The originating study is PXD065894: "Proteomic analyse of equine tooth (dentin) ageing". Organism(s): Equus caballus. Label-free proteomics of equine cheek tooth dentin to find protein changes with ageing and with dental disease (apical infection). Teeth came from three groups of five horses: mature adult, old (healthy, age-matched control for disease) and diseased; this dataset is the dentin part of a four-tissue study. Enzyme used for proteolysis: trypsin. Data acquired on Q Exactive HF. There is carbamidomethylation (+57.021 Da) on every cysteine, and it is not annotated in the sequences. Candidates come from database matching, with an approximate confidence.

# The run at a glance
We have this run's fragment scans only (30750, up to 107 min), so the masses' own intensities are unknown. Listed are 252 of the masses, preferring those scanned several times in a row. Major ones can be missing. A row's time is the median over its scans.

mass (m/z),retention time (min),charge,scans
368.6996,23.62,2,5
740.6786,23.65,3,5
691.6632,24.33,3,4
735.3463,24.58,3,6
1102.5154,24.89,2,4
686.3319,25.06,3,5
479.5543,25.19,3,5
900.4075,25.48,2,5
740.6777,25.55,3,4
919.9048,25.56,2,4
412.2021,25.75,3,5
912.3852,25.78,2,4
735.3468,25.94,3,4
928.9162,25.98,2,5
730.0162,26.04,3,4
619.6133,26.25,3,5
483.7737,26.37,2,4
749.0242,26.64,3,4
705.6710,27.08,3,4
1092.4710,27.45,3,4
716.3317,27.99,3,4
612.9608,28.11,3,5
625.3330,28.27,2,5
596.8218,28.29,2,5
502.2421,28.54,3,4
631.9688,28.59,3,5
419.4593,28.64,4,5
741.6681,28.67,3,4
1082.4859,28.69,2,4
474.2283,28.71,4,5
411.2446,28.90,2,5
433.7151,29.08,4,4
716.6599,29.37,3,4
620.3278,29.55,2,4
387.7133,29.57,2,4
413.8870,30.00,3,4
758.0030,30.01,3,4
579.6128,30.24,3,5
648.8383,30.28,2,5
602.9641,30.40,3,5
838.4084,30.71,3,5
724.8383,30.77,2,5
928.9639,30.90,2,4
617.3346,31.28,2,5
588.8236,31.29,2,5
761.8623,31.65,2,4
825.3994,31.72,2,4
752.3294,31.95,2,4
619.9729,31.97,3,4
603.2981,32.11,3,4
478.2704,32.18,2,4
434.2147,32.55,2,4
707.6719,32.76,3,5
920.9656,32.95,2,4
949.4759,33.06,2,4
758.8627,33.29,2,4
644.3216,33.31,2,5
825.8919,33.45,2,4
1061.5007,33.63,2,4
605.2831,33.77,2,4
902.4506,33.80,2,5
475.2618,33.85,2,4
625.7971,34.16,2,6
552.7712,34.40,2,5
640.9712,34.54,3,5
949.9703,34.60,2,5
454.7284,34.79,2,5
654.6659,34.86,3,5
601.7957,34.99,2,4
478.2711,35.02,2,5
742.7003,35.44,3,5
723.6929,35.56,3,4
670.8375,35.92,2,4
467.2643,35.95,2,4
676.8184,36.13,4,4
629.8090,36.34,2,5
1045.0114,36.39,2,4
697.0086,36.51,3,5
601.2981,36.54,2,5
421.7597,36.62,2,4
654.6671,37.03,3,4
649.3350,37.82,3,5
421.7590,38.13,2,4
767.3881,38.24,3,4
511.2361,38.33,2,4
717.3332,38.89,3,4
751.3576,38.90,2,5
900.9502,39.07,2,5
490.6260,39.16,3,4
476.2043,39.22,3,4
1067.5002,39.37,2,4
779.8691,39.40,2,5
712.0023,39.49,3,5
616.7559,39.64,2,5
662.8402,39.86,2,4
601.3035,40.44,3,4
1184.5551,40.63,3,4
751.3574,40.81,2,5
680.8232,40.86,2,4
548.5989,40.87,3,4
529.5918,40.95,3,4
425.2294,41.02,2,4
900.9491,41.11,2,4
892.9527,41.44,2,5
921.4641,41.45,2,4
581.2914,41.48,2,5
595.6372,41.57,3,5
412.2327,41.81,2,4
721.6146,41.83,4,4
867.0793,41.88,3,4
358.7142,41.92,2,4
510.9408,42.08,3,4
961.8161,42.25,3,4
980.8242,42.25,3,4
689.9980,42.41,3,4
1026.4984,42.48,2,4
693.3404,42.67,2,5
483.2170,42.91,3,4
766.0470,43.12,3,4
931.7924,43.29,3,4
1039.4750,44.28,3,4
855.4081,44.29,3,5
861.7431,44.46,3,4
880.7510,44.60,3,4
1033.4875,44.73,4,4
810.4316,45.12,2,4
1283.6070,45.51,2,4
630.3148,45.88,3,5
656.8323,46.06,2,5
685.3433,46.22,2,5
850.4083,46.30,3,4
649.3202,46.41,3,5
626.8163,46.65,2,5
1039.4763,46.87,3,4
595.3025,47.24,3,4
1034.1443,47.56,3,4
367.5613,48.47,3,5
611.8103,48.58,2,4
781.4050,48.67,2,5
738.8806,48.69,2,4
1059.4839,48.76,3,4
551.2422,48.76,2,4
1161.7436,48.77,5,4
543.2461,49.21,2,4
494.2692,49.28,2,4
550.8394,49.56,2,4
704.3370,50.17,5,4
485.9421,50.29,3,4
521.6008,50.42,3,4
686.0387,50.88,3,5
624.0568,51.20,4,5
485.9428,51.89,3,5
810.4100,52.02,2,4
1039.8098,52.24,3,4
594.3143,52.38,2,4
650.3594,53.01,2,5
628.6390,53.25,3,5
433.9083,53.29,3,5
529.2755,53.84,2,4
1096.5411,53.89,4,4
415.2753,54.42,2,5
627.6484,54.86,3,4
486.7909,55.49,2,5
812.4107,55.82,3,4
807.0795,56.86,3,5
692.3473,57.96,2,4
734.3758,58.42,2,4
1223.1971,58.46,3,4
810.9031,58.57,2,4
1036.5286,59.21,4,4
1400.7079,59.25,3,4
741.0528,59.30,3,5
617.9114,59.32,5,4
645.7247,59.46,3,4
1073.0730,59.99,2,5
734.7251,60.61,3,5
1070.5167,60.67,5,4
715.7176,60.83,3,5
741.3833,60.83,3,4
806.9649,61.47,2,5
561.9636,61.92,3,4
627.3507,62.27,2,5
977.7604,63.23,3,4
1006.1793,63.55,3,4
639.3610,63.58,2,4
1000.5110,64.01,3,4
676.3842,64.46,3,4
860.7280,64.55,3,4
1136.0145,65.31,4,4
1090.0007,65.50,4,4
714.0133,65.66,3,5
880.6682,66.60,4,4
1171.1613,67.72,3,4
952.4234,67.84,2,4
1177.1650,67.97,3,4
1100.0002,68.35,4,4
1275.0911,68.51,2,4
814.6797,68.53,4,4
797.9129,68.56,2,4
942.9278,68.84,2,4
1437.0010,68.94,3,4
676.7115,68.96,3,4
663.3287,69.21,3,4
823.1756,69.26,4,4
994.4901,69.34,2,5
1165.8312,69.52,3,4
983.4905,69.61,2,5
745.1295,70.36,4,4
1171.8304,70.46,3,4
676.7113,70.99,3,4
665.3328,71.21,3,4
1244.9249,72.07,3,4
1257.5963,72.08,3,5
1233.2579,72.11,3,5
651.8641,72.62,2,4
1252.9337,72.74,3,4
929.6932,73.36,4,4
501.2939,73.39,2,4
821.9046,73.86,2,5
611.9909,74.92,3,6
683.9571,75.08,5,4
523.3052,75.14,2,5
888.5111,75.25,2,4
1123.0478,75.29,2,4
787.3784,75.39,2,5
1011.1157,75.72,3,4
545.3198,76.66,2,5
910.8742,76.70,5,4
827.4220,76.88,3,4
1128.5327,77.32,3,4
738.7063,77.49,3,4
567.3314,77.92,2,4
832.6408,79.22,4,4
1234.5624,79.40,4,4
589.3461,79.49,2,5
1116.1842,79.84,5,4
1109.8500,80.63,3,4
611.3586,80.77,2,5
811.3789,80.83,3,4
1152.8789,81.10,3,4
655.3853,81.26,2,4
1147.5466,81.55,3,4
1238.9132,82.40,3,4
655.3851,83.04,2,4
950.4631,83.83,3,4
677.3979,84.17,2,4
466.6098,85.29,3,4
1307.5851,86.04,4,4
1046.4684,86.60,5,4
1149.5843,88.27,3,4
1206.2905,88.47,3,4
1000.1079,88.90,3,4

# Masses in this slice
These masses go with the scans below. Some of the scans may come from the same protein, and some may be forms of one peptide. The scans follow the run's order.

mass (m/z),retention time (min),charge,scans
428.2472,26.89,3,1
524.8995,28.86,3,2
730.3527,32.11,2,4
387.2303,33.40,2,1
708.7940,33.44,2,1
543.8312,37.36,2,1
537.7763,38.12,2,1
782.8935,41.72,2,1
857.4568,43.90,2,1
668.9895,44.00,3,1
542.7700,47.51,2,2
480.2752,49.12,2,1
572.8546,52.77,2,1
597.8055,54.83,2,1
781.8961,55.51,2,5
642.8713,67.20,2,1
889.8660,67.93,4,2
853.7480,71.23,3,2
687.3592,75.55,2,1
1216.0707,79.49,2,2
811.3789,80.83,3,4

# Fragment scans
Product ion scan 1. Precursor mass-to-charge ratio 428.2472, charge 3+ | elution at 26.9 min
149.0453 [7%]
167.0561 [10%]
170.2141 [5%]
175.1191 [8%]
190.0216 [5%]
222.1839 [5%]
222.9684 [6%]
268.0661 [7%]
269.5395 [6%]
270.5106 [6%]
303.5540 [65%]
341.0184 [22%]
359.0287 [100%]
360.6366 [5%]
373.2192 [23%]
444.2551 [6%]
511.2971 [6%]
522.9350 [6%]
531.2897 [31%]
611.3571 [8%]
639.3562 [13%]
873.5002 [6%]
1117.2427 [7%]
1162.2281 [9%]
Fragment annotation:
175.1191 y(1)+
373.2192 y(3)+
444.2551 y(4)+
531.2897 y(5)+
511.2971 b(5)+
639.3562 b(6)+
611.3571 a(6)+
Top hit: VSRPAQLSAPTR
Estimated probability: 99%

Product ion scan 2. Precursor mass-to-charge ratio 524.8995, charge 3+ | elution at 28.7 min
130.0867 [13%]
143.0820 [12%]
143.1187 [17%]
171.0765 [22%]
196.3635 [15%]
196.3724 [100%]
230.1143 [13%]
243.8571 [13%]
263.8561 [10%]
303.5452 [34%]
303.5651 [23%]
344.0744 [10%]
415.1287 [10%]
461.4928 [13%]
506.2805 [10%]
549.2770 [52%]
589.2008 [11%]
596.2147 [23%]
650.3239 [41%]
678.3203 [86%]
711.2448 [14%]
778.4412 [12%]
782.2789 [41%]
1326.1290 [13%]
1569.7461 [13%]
Fragment annotation:
596.2147 y(4)+
711.2448 y(5)+
782.2789 y(6)+
549.2770 b(5)+
678.3203 b(6)+
130.0867 y(1)-NH3+
650.3239 a(6)+
Top hit: RATYGELADCCEK
Estimated probability: 90%

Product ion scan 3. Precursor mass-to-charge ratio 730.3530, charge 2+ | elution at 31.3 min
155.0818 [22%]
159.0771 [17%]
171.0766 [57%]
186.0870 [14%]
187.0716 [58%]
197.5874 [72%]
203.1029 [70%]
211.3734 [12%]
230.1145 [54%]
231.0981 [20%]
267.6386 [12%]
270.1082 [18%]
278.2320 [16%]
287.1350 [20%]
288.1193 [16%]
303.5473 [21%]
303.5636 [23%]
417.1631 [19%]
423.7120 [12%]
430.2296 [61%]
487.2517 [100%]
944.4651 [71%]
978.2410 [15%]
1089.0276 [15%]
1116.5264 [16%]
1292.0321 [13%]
Fragment annotation:
430.2296 y(4)+
487.2517 y(5)+
944.4651 y(9)+
231.0981 b(2)+
288.1193 b(3)+
417.1631 b(4)+
270.1082 b(3)-H2O+
203.1029 a(2)+
155.0818 internal-GP
159.0771 internal-Q[Deamidated]G-CO
186.0870 internal-QG
187.0716 internal-Q[Deamidated]G
Top hit: TQ[Deamidated]GEVDTIQGPGEK
Estimated probability: 90%

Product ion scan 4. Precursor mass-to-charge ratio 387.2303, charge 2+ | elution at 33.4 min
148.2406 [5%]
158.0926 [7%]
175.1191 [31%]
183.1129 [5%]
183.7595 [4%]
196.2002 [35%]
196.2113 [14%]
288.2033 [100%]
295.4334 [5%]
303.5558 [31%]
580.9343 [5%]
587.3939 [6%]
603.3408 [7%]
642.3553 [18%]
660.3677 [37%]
Fragment annotation:
288.2033 y(2)+
603.3408 y(5)+
660.3677 y(6)+
642.3553 b(6)+
Top hit: IGVSERL
Estimated probability: 98%

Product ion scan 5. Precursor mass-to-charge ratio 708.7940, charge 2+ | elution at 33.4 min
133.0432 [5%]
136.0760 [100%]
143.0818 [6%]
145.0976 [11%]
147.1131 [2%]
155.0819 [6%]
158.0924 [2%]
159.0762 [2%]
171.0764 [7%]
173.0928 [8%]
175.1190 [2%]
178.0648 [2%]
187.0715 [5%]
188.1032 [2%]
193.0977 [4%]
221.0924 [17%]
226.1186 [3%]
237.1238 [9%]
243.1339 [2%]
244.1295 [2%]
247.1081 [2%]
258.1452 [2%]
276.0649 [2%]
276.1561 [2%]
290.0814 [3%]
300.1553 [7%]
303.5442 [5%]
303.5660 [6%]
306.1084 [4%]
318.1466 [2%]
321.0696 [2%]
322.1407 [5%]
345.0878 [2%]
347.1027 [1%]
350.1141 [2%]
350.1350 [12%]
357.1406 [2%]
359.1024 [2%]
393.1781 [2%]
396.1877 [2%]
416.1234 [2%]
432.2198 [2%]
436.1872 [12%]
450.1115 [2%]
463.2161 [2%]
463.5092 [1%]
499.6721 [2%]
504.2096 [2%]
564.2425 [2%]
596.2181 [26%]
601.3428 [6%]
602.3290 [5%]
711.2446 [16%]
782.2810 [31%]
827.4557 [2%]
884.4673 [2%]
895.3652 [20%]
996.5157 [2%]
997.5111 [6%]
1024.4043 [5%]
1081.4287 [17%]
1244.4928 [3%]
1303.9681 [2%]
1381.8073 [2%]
Against scan 2, this peptide measures about 156.10 Da lighter. The peaks in common include that scan's y(4)+, y(5)+ and y(6)+. Moved by the same mass: that scan's b(5)+ to 393.1781 (b(4)+ here).
Fragment annotation:
147.1131 y(1)+
276.1561 y(2)+
436.1872 y(3)+
596.2181 y(4)+
711.2446 y(5)+
782.2810 y(6)+
895.3652 y(7)+
1024.4043 y(8)+
1081.4287 y(9)+
1244.4928 y(10)+
173.0928 b(2)+
393.1781 b(4)+
258.1452 y(2)-H2O+
155.0819 b(2)-H2O+
318.1466 b(3)-H2O+
504.2096 b(5)-H2O+
145.0976 a(2)+
159.0762 internal-GE-CO
187.0715 internal-GE
193.0977 internal-YG-CO
221.0924 internal-YG
243.1339 internal-EL
276.0649 internal-DC
290.0814 internal-CE
300.1553 internal-GEL
321.0696 internal-CC
322.1407 internal-TYG
347.1027 internal-ADC
350.1350 internal-YGE
450.1115 internal-CCE
463.2161 internal-YGEL
133.0432 imm. C(cam)
136.0760 imm. Y
Top hit: ATYGELADCCEK
Estimated probability: 99%

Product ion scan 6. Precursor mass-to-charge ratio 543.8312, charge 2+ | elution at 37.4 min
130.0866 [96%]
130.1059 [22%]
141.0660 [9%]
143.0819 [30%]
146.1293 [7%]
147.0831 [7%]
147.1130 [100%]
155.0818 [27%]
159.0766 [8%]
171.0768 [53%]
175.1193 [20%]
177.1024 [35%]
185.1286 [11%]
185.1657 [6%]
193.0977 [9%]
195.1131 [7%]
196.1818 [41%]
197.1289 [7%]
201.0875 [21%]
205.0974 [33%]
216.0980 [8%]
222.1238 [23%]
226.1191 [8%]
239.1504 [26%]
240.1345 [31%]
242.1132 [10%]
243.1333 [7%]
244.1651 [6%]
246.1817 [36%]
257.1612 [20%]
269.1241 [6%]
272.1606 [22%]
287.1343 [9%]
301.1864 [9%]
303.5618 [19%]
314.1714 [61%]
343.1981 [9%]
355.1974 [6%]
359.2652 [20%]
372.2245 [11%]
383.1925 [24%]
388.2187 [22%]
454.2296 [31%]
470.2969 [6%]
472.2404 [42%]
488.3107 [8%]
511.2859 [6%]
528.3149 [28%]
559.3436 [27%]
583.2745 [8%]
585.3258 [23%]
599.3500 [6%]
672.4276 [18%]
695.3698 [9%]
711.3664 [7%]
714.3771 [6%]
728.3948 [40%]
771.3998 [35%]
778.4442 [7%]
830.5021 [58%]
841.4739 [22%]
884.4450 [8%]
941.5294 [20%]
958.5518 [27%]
Fragment annotation:
147.1130 y(1)+
246.1817 y(2)+
359.2652 y(3)+
488.3107 y(4)+
559.3436 y(5)+
672.4276 y(6)+
830.5021 y(8)+
958.5518 y(9)+
257.1612 b(2)+
528.3149 b(5)+
599.3500 b(6)+
728.3948 b(7)+
841.4739 b(8)+
130.0866 y(1)-NH3+
470.2969 y(4)-H2O+
941.5294 y(9)-NH3+
239.1504 b(2)-H2O+
240.1345 b(2)-NH3+
511.2859 b(5)-NH3+
711.3664 b(7)-NH3+
141.0660 internal-SA-H2O
159.0766 internal-SA
185.1286 internal-AL
201.0875 internal-AE
216.0980 internal-QS
243.1333 internal-EL
269.1241 internal-QSA-H2O
272.1606 internal-SAL
287.1343 internal-QSA
314.1714 internal-LAE
343.1981 internal-SALA
Top hit: KQSALAELVK
Estimated probability: 99%

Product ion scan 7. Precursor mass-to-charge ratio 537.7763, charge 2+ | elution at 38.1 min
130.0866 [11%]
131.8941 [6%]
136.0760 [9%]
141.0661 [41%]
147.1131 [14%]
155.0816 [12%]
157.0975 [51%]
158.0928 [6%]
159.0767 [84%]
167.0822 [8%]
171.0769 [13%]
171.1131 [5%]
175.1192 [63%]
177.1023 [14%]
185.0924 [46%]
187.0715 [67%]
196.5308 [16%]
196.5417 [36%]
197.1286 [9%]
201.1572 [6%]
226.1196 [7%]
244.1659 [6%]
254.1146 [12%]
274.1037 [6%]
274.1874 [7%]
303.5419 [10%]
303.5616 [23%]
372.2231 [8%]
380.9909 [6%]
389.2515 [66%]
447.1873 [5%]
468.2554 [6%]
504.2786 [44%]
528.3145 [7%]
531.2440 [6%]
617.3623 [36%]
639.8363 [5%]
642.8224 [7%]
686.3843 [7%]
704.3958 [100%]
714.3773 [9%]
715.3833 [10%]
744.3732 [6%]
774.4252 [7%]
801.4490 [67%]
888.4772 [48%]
Fragment annotation:
175.1192 y(1)+
389.2515 y(3)+
504.2786 y(4)+
617.3623 y(5)+
704.3958 y(6)+
801.4490 y(7)+
888.4772 y(8)+
187.0715 b(2)+
274.1037 b(3)+
158.0928 y(1)-NH3+
372.2231 y(3)-NH3+
686.3843 y(6)-H2O+
159.0767 a(2)+
157.0975 internal-SP-CO
167.0822 internal-SP-H2O
185.0924 internal-SP
Top hit: GESPSLDTLR
Estimated probability: 99%

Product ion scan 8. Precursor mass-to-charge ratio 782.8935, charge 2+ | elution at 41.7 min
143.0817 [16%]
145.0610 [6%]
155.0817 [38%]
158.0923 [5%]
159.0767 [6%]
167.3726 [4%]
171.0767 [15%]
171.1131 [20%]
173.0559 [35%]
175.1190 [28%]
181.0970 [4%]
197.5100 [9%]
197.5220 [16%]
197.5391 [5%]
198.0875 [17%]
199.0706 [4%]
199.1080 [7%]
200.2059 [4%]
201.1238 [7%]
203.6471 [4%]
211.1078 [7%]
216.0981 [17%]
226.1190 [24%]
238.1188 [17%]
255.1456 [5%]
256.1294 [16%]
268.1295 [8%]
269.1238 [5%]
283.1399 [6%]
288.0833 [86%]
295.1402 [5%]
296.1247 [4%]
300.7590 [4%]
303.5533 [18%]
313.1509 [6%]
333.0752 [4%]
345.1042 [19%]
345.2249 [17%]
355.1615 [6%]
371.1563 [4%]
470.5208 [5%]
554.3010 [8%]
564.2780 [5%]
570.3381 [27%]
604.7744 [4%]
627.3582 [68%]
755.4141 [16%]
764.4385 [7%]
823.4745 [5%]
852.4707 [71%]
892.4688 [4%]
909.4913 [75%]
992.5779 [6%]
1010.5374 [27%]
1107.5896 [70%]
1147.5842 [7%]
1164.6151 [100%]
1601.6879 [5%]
Fragment annotation:
175.1190 y(1)+
345.2249 y(3)+
570.3381 y(5)+
627.3582 y(6)+
755.4141 y(7)+
852.4707 y(8)+
909.4913 y(9)+
1010.5374 y(10)+
1107.5896 y(11)+
554.3010 y(11)++
1164.6151 y(12)+
173.0559 b(2)+
288.0833 b(3)+
158.0923 y(1)-NH3+
892.4688 y(9)-NH3+
1147.5842 y(12)-NH3+
145.0610 a(2)+
155.0817 internal-GP
159.0767 internal-TG
171.1131 internal-IG
181.0970 internal-PT-H2O
199.1080 internal-PT
226.1190 internal-PQ
238.1188 internal-GPT-H2O
256.1294 internal-GPT
283.1399 internal-GPQ
313.1509 internal-GPTG
Top hit: DGDIGPTGPQGPQGLR
Estimated probability: 99%

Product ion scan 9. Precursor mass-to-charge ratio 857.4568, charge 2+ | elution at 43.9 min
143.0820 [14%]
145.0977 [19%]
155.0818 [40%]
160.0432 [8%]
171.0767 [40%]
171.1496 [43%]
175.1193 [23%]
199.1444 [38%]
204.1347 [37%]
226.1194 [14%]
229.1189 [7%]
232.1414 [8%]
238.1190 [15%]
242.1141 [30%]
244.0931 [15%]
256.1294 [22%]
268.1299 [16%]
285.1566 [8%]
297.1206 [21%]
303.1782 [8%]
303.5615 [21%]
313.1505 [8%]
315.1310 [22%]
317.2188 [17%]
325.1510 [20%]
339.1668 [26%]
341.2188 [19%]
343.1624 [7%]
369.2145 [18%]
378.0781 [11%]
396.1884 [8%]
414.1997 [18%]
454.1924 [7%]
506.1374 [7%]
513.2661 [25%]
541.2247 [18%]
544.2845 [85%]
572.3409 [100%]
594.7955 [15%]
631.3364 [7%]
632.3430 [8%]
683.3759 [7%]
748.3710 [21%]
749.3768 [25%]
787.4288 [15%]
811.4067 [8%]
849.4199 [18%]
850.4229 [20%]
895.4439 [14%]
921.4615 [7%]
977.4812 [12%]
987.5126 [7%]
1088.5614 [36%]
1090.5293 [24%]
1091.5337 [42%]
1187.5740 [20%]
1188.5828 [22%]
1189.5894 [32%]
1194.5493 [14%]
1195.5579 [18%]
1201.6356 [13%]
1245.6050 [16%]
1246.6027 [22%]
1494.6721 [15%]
Fragment annotation:
204.1347 y(2)+
317.2188 y(3)+
572.3409 y(6)+
787.4288 y(8)+
987.5126 y(10)+
1088.5614 y(11)+
1201.6356 y(12)+
199.1444 b(2)+
513.2661 b(5)+
683.3759 y(7)-NH3+
749.3768 y(15)-H2O++
171.1496 a(2)+
238.1190 internal-PSA-H2O
256.1294 internal-PSA
297.1206 internal-ENA-H2O
313.1505 internal-SQP
315.1310 internal-ENA
325.1510 internal-VEN-H2O
343.1624 internal-VEN
369.2145 internal-PSAI
414.1997 internal-VENA
Top hit: VVENALTEASQPSAIGK
Estimated probability: 99%

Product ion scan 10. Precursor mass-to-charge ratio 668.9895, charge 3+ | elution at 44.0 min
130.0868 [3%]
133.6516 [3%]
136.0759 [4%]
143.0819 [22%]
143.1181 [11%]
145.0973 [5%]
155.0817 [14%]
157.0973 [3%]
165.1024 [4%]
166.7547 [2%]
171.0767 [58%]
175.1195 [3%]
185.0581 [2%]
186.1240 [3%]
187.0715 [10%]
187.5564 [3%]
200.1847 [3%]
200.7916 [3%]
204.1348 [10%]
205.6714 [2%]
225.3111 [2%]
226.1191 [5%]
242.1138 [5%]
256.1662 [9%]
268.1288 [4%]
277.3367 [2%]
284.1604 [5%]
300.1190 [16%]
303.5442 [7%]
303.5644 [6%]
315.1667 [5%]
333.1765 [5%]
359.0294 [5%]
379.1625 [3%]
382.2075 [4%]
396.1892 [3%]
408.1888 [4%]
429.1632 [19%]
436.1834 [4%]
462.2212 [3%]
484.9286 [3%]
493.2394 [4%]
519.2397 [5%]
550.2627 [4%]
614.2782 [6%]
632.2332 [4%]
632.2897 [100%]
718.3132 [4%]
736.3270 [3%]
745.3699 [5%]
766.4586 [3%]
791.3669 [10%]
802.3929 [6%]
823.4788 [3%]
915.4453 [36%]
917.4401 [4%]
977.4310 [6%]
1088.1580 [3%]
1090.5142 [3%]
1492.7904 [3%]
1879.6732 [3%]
Fragment annotation:
204.1348 y(2)+
333.1765 y(3)+
462.2212 y(4)+
519.2397 y(5)+
632.2897 y(6)+
745.3699 y(7)+
802.3929 y(8)+
915.4453 y(9)+
187.0715 b(2)+
300.1190 b(3)+
736.3270 b(8)+
977.4310 b(11)+
1090.5142 b(12)+
130.0868 y(1)-NH3+
186.1240 y(2)-H2O+
315.1667 y(3)-H2O+
614.2782 y(6)-H2O+
379.1625 b(4)-H2O+
436.1834 b(5)-H2O+
718.3132 b(8)-H2O+
143.0819 internal-GP[Oxidation]-CO
155.0817 internal-PG
171.0767 internal-GP[Oxidation]
226.1191 internal-PQ
242.1138 internal-GPS
268.1288 internal-GP[Oxidation]P
284.1604 internal-GLP[Oxidation]
429.1632 internal-P[Oxidation]GEE
493.2394 internal-P[Oxidation]PGPQ
550.2627 internal-P[Oxidation]PGPQG
Top hit: EGP[Oxidation]PGPQGPSGLP[Oxidation]GIP[Oxidation]GEEGK
Estimated probability: 40%
Close rivals: EGPP[Oxidation]GPQGPSGLP[Oxidation]GIP[Oxidation]GEEGK [30%]
Same sequence; the site is what is uncertain.

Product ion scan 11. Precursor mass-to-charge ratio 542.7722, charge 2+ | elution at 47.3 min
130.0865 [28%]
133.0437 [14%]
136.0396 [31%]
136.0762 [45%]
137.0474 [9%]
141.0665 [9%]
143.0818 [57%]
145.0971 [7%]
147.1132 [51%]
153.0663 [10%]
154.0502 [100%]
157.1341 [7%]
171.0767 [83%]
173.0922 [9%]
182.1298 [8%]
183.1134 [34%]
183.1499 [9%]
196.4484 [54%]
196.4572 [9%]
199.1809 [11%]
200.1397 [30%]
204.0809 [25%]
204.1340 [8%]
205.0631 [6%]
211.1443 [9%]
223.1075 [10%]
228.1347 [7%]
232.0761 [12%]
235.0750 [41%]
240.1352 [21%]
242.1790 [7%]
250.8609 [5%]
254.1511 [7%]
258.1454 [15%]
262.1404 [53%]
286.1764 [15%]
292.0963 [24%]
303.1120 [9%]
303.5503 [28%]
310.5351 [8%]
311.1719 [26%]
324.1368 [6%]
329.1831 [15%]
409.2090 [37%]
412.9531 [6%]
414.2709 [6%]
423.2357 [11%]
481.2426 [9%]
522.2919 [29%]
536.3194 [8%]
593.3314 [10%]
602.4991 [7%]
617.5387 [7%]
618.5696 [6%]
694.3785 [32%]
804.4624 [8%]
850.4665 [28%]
Fragment annotation:
147.1132 y(1)+
262.1404 y(2)+
409.2090 y(3)+
522.2919 y(4)+
593.3314 y(5)+
694.3785 y(6)+
850.4665 y(8)+
235.0750 b(2)+
292.0963 b(3)+
130.0865 y(1)-NH3+
171.0767 b(2)-CH4SO+
240.1352 internal-GVT-H2O
258.1454 internal-GVT
286.1764 internal-TAL
329.1831 internal-GVTA
Top hit: SM[Oxidation]GVTALFDK
Estimated probability: 99%

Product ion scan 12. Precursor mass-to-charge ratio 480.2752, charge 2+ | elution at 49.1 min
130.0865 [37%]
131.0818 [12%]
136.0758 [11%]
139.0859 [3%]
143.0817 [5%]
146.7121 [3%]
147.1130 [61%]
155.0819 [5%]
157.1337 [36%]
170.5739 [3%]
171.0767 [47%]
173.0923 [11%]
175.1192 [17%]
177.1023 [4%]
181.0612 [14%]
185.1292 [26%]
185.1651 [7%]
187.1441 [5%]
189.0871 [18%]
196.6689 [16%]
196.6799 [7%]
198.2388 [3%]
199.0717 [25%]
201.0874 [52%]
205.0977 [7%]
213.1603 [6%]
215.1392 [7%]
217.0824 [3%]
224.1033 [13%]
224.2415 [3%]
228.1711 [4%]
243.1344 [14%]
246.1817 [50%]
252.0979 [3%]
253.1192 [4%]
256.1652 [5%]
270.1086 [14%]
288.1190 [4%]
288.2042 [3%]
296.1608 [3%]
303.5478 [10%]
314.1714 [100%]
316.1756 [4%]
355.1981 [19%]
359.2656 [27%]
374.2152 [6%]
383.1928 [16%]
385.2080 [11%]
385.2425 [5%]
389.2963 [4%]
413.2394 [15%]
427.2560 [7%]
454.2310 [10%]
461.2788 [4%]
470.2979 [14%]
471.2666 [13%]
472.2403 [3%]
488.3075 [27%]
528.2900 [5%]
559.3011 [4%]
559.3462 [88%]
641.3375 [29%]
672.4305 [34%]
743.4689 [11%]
Relative to scan 6, this peptide measures about 127.11 Da lighter. The peaks in common include scan 6's y(1)+, y(2)+, y(3)+, y(4)+, y(5)+ and y(6)+. Moved by the same mass: that scan's b(6)+ to 472.2403 (b(5)+ here).
Fragment annotation:
147.1130 y(1)+
246.1817 y(2)+
359.2656 y(3)+
488.3075 y(4)+
559.3462 y(5)+
672.4305 y(6)+
743.4689 y(7)+
217.0824 b(2)+
288.1190 b(3)+
472.2403 b(5)+
130.0865 y(1)-NH3+
228.1711 y(2)-H2O+
470.2979 y(4)-H2O+
199.0717 b(2)-H2O+
270.1086 b(3)-H2O+
383.1928 b(4)-H2O+
454.2310 b(5)-H2O+
189.0871 a(2)+
471.2666 parent-H2O++
157.1337 internal-AL-CO
173.0923 internal-AE-CO
185.1292 internal-AL
185.1651 internal-LV-CO
201.0874 internal-AE
213.1603 internal-LV
215.1392 internal-EL-CO
243.1344 internal-EL
256.1652 internal-ALA
296.1608 internal-LAE-H2O
314.1714 internal-LAE
385.2080 internal-ALAE
413.2394 internal-AELV
427.2560 internal-LAEL
Top hit: Q[Deamidated]SALAELVK
Estimated probability: 99%

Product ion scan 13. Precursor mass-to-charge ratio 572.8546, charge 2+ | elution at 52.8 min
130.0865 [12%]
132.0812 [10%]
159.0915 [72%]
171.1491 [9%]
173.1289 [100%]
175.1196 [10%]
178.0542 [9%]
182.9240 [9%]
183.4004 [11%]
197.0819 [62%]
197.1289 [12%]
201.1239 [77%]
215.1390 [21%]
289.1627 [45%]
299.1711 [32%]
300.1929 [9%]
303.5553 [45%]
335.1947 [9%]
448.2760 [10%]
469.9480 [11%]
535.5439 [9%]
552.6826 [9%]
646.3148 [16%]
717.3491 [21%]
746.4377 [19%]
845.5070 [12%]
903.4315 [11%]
Fragment annotation:
335.1947 y(3)+
448.2760 y(4)+
746.4377 y(7)+
845.5070 y(8)+
201.1239 b(2)+
300.1929 b(3)+
130.0865 y(1)-NH3+
173.1289 a(2)+
299.1711 internal-GLQ
Top hit: SLVVGLQISTK
Estimated probability: 99%

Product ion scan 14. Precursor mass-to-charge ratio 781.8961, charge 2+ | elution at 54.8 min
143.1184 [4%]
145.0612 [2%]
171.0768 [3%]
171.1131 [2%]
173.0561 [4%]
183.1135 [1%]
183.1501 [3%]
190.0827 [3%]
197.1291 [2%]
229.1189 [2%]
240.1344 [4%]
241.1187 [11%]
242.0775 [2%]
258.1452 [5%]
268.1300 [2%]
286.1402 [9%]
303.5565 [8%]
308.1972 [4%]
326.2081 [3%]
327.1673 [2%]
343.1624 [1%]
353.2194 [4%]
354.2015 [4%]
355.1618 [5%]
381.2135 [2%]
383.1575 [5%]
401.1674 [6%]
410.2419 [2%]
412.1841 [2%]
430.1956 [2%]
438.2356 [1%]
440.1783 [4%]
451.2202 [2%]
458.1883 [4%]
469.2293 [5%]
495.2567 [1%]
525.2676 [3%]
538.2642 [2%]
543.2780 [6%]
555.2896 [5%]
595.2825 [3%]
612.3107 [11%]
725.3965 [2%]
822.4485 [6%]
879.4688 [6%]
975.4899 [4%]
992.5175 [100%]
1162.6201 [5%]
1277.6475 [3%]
Fragment annotation:
992.5175 y(8)+
173.0561 b(2)+
458.1883 b(5)+
171.1131 y(2)-H2O+
440.1783 b(5)-H2O+
145.0612 a(2)+
430.1956 a(5)+
268.1300 internal-TPS-H2O
286.1402 internal-TPS
343.1624 internal-GTPS
Top hit: DGTPSLFDWLLELG
Estimated probability: 60%

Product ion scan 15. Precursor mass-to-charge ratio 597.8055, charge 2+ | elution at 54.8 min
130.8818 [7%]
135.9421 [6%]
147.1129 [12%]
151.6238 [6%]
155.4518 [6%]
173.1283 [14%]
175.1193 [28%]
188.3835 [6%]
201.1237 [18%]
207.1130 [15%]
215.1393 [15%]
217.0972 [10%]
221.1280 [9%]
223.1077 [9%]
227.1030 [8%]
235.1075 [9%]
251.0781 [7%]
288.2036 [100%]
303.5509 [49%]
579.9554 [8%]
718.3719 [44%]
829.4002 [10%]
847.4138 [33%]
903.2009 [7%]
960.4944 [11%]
Fragment annotation:
175.1193 y(1)+
288.2036 y(2)+
718.3719 y(6)+
847.4138 y(7)+
960.4944 y(8)+
235.1075 b(2)+
829.4002 y(7)-H2O+
217.0972 b(2)-H2O+
207.1130 a(2)+
173.1283 internal-SL-CO
201.1237 internal-SL
Top hit: FSLESEVDLR
Estimated probability: 99%

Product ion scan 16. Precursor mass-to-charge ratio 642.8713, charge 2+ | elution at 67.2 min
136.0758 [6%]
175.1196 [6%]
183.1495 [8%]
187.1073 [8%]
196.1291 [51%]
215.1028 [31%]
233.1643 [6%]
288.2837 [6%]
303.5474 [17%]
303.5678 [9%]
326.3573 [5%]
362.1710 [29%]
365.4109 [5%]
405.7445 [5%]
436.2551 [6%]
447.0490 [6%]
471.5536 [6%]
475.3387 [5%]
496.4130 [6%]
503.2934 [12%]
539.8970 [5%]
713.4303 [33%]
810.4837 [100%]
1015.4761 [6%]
Fragment annotation:
175.1196 y(1)+
503.2934 y(5)+
713.4303 y(7)+
810.4837 y(8)+
405.7445 y(8)++
215.1028 b(2)+
362.1710 b(3)+
187.1073 a(2)+
436.2551 internal-PPIGA
Top hit: VDFLPPIGAISR
Estimated probability: 99%

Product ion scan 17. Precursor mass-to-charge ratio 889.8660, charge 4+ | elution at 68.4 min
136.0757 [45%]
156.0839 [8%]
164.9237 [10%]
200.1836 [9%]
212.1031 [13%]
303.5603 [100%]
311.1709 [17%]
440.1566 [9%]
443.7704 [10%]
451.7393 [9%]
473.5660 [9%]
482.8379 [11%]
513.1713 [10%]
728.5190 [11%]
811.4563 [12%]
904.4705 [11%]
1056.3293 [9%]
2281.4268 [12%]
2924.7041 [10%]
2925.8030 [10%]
Fragment annotation: no assignments
Top hit: unknown

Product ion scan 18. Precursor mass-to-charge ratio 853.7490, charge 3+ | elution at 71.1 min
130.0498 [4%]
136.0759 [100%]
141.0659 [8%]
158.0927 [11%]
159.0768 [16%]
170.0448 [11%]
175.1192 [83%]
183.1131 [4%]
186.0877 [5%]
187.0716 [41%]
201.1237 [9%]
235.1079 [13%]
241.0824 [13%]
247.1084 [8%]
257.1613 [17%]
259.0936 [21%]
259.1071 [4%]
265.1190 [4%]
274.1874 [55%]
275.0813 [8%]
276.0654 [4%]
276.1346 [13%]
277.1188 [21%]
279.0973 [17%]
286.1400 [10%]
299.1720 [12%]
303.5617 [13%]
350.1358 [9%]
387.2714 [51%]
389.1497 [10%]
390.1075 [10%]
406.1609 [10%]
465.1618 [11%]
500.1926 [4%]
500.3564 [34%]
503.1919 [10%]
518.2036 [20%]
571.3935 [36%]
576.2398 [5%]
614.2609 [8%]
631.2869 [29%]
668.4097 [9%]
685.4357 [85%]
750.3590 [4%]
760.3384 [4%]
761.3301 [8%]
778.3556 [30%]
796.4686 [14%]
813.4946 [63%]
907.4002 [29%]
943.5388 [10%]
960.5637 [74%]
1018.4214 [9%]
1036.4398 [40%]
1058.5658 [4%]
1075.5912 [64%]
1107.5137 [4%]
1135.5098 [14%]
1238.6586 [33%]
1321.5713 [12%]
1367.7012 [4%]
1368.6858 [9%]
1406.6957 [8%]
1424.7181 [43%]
Fragment annotation:
175.1192 y(1)+
274.1874 y(2)+
387.2714 y(3)+
500.3564 y(4)+
571.3935 y(5)+
685.4357 y(6)+
813.4946 y(7)+
960.5637 y(8)+
1075.5912 y(9)+
1238.6586 y(10)+
1367.7012 y(11)+
1424.7181 y(12)+
518.2036 b(4)+
631.2869 b(5)+
778.3556 b(6)+
907.4002 b(7)+
1036.4398 b(8)+
1135.5098 b(9)+
1321.5713 b(11)+
158.0927 y(1)-NH3+
257.1613 y(2)-NH3+
668.4097 y(6)-NH3+
796.4686 y(7)-NH3+
943.5388 y(8)-NH3+
1058.5658 y(9)-NH3+
1406.6957 y(12)-H2O+
500.1926 b(4)-H2O+
614.2609 b(5)-NH3+
760.3384 b(6)-H2O+
761.3301 b(6)-NH3+
1018.4214 b(8)-H2O+
750.3590 a(6)+
1107.5137 a(9)+
159.0768 internal-GE-CO
186.0877 internal-NA
187.0716 internal-GE
241.0824 internal-EE-H2O
259.0936 internal-EE
259.1071 internal-FE-H2O
275.0813 internal-NC
276.0654 internal-CD
276.1346 internal-FQ
277.1188 internal-FE
279.0973 internal-YD
286.1400 internal-EVG
299.1720 internal-NAL
350.1358 internal-GEY
389.1497 internal-CDL
390.1075 internal-NCD
406.1609 internal-FEE
465.1618 internal-GEYD
503.1919 internal-NCDL
136.0759 imm. Y
Top hit: KNCDLFEEVGEYDFQNALIVR
Estimated probability: 99%

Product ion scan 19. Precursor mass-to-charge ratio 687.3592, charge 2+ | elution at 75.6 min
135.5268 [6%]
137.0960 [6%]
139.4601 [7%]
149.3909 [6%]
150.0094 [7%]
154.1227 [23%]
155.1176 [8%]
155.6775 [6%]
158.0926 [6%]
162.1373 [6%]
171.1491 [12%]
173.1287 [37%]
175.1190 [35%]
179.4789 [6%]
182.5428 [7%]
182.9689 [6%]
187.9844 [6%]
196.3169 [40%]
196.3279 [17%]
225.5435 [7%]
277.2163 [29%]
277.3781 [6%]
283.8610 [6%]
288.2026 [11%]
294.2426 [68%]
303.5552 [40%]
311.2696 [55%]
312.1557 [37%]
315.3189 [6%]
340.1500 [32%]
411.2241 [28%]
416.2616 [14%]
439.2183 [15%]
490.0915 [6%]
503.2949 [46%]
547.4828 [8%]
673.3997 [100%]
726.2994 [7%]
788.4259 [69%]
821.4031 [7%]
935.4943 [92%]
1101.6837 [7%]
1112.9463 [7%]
Fragment annotation:
175.1190 y(1)+
288.2026 y(2)+
416.2616 y(3)+
503.2949 y(4)+
673.3997 y(6)+
788.4259 y(7)+
935.4943 y(8)+
340.1500 b(3)+
439.2183 b(4)+
158.0926 y(1)-NH3+
312.1557 a(3)+
411.2241 a(4)+
Top hit: [Gln->pyro-Glu]-QDIVFDGISQIR
Estimated probability: 99%

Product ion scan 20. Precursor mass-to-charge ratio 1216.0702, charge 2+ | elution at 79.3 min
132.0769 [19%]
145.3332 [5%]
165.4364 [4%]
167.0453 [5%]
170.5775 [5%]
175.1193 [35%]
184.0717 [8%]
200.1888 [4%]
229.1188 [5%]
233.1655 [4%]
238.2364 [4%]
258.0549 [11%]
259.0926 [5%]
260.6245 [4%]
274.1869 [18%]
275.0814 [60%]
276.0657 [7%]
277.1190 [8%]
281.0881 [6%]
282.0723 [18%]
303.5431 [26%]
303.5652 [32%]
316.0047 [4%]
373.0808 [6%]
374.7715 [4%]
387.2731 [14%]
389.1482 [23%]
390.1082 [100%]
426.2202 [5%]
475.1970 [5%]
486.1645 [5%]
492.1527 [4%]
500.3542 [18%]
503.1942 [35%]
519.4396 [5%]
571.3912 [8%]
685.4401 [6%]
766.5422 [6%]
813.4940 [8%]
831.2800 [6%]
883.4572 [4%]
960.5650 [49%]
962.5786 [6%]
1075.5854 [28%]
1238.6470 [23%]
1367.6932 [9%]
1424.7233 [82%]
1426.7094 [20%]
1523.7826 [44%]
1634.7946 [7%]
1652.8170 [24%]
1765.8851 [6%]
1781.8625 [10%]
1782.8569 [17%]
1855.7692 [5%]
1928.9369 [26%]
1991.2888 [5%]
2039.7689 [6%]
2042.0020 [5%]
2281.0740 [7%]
Relative to scan 18, the neutral mass is about 128.10 Da lighter. The peaks in common include that scan's y(5)+, y(6)+, y(7)+, y(8)+, y(9)+, y(10)+, y(11)+ and y(12)+. Shifted by that mass: that scan's b(4)+ to 390.1082 (b(3)+ here), b(5)+ to 503.1942 (b(4)+ here).
Fragment annotation:
175.1193 y(1)+
274.1869 y(2)+
387.2731 y(3)+
500.3542 y(4)+
571.3912 y(5)+
685.4401 y(6)+
813.4940 y(7)+
960.5650 y(8)+
1075.5854 y(9)+
1238.6470 y(10)+
1367.6932 y(11)+
1424.7233 y(12)+
1523.7826 y(13)+
1652.8170 y(14)+
1781.8625 y(15)+
1928.9369 y(16)+
2042.0020 y(17)+
275.0814 b(2)+
390.1082 b(3)+
503.1942 b(4)+
1634.7946 y(14)-H2O+
258.0549 b(2)-NH3+
373.0808 b(3)-NH3+
486.1645 b(4)-NH3+
475.1970 a(4)+
229.1188 internal-DL
259.0926 internal-EE
276.0657 internal-CD
277.1190 internal-FE
389.1482 internal-CDL
1782.8569 y(15)+ isotope
Top hit: NCDLFEEVGEYDFQNALIVR
Estimated probability: 99%

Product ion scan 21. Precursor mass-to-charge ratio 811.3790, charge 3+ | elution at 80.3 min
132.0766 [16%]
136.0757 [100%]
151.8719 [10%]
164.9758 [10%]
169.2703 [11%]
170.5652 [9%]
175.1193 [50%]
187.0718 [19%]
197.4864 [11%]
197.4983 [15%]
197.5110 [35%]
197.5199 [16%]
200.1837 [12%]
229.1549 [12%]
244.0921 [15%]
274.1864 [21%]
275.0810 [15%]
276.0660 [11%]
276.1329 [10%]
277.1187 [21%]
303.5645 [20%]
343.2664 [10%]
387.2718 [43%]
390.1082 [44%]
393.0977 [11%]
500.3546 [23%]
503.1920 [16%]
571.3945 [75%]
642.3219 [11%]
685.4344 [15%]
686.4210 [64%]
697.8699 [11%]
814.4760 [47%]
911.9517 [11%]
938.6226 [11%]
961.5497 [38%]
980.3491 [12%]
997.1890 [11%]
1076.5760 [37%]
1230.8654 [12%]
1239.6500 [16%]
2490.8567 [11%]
Against scan 20, this peptide measures about 0.99 Da heavier. The peaks in common include that scan's b(2)+, b(3)+, b(4)+, y(1)+, y(2)+, y(3)+, y(4)+ and y(5)+. Shifted by that mass: that scan's y(6)+ to 686.4210, y(7)+ to 814.4760, y(8)+ to 961.5497, y(9)+ to 1076.5760, y(10)+ to 1239.6500.
Fragment annotation:
175.1193 y(1)+
274.1864 y(2)+
387.2718 y(3)+
500.3546 y(4)+
571.3945 y(5)+
686.4210 y(6)+
814.4760 y(7)+
961.5497 y(8)+
1076.5760 y(9)+
1239.6500 y(10)+
275.0810 b(2)+
390.1082 b(3)+
503.1920 b(4)+
187.0718 internal-GE
244.0921 internal-QN[Deamidated]
276.0660 internal-CD
276.1329 internal-FQ
277.1187 internal-FE
136.0757 imm. Y
Top hit: NCDLFEEVGEYDFQN[Deamidated]ALIVR
Estimated probability: 80%
Close rivals: NCDLFEEVGEYDFQ[Deamidated]NALIVR [15%]
Same sequence; the site is what is uncertain.

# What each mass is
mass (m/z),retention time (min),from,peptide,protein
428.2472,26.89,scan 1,VSRPAQLSAPTR,COL11A2
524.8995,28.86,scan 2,RATYGELADCCEK,ALB
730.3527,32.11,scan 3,TQ[Deamidated]GEVDTIQGPGEK,DSPP
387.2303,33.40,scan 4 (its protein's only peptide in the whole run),IGVSERL,SLC38A2 (rests on one peptide)
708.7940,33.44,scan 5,ATYGELADCCEK,ALB
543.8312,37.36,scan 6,KQSALAELVK,ALB
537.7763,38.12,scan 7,GESPSLDTLR,COL22A1
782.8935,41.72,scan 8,DGDIGPTGPQGPQGLR,COL22A1
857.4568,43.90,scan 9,VVENALTEASQPSAIGK,DSPP
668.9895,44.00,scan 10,EGP[Oxidation]PGPQGPSGLP[Oxidation]GIP[Oxidation]GEEGK (only a guess),"COL22A1, if the peptide is right"
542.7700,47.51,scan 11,SM[Oxidation]GVTALFDK,SERPIND1
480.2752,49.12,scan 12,Q[Deamidated]SALAELVK,ALB
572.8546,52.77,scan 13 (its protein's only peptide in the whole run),SLVVGLQISTK,TGM2 (rests on one peptide)
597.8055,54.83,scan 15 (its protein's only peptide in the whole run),FSLESEVDLR,SERPINE1 (rests on one peptide)
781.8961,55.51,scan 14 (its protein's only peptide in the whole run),DGTPSLFDWLLELG (uncertain),"SPHKAP, if the peptide is right (rests on one peptide)"
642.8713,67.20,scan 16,VDFLPPIGAISR,MAN1A1
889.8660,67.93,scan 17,unknown,-
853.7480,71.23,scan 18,KNCDLFEEVGEYDFQNALIVR,ALB
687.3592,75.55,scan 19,[Gln->pyro-Glu]-QDIVFDGISQIR,MMP2
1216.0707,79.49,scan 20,NCDLFEEVGEYDFQNALIVR,ALB
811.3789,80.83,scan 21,NCDLFEEVGEYDFQN[Deamidated]ALIVR (site uncertain),ALB

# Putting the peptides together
- Scans 2, 5, 6, 12, 18, 20 and 21: 6 peptides of Albumin (ALB, P35747). These scans cover residues 105-117, 413-433 and 548-557 of its 607 residues.
- Scans 3 and 9: 2 peptides of Dentin sialophosphoprotein (DSPP, F7BYK3). These scans cover residues 326-342 and 389-402 of its 1110 residues.
- Scans 7 and 8: 2 peptides of Collagen type XXII alpha 1 chain (COL22A1, A0A9L0R018). These scans cover residues 1292-1307 and 1440-1449 of its 1610 residues. Scan 10 may belong here too.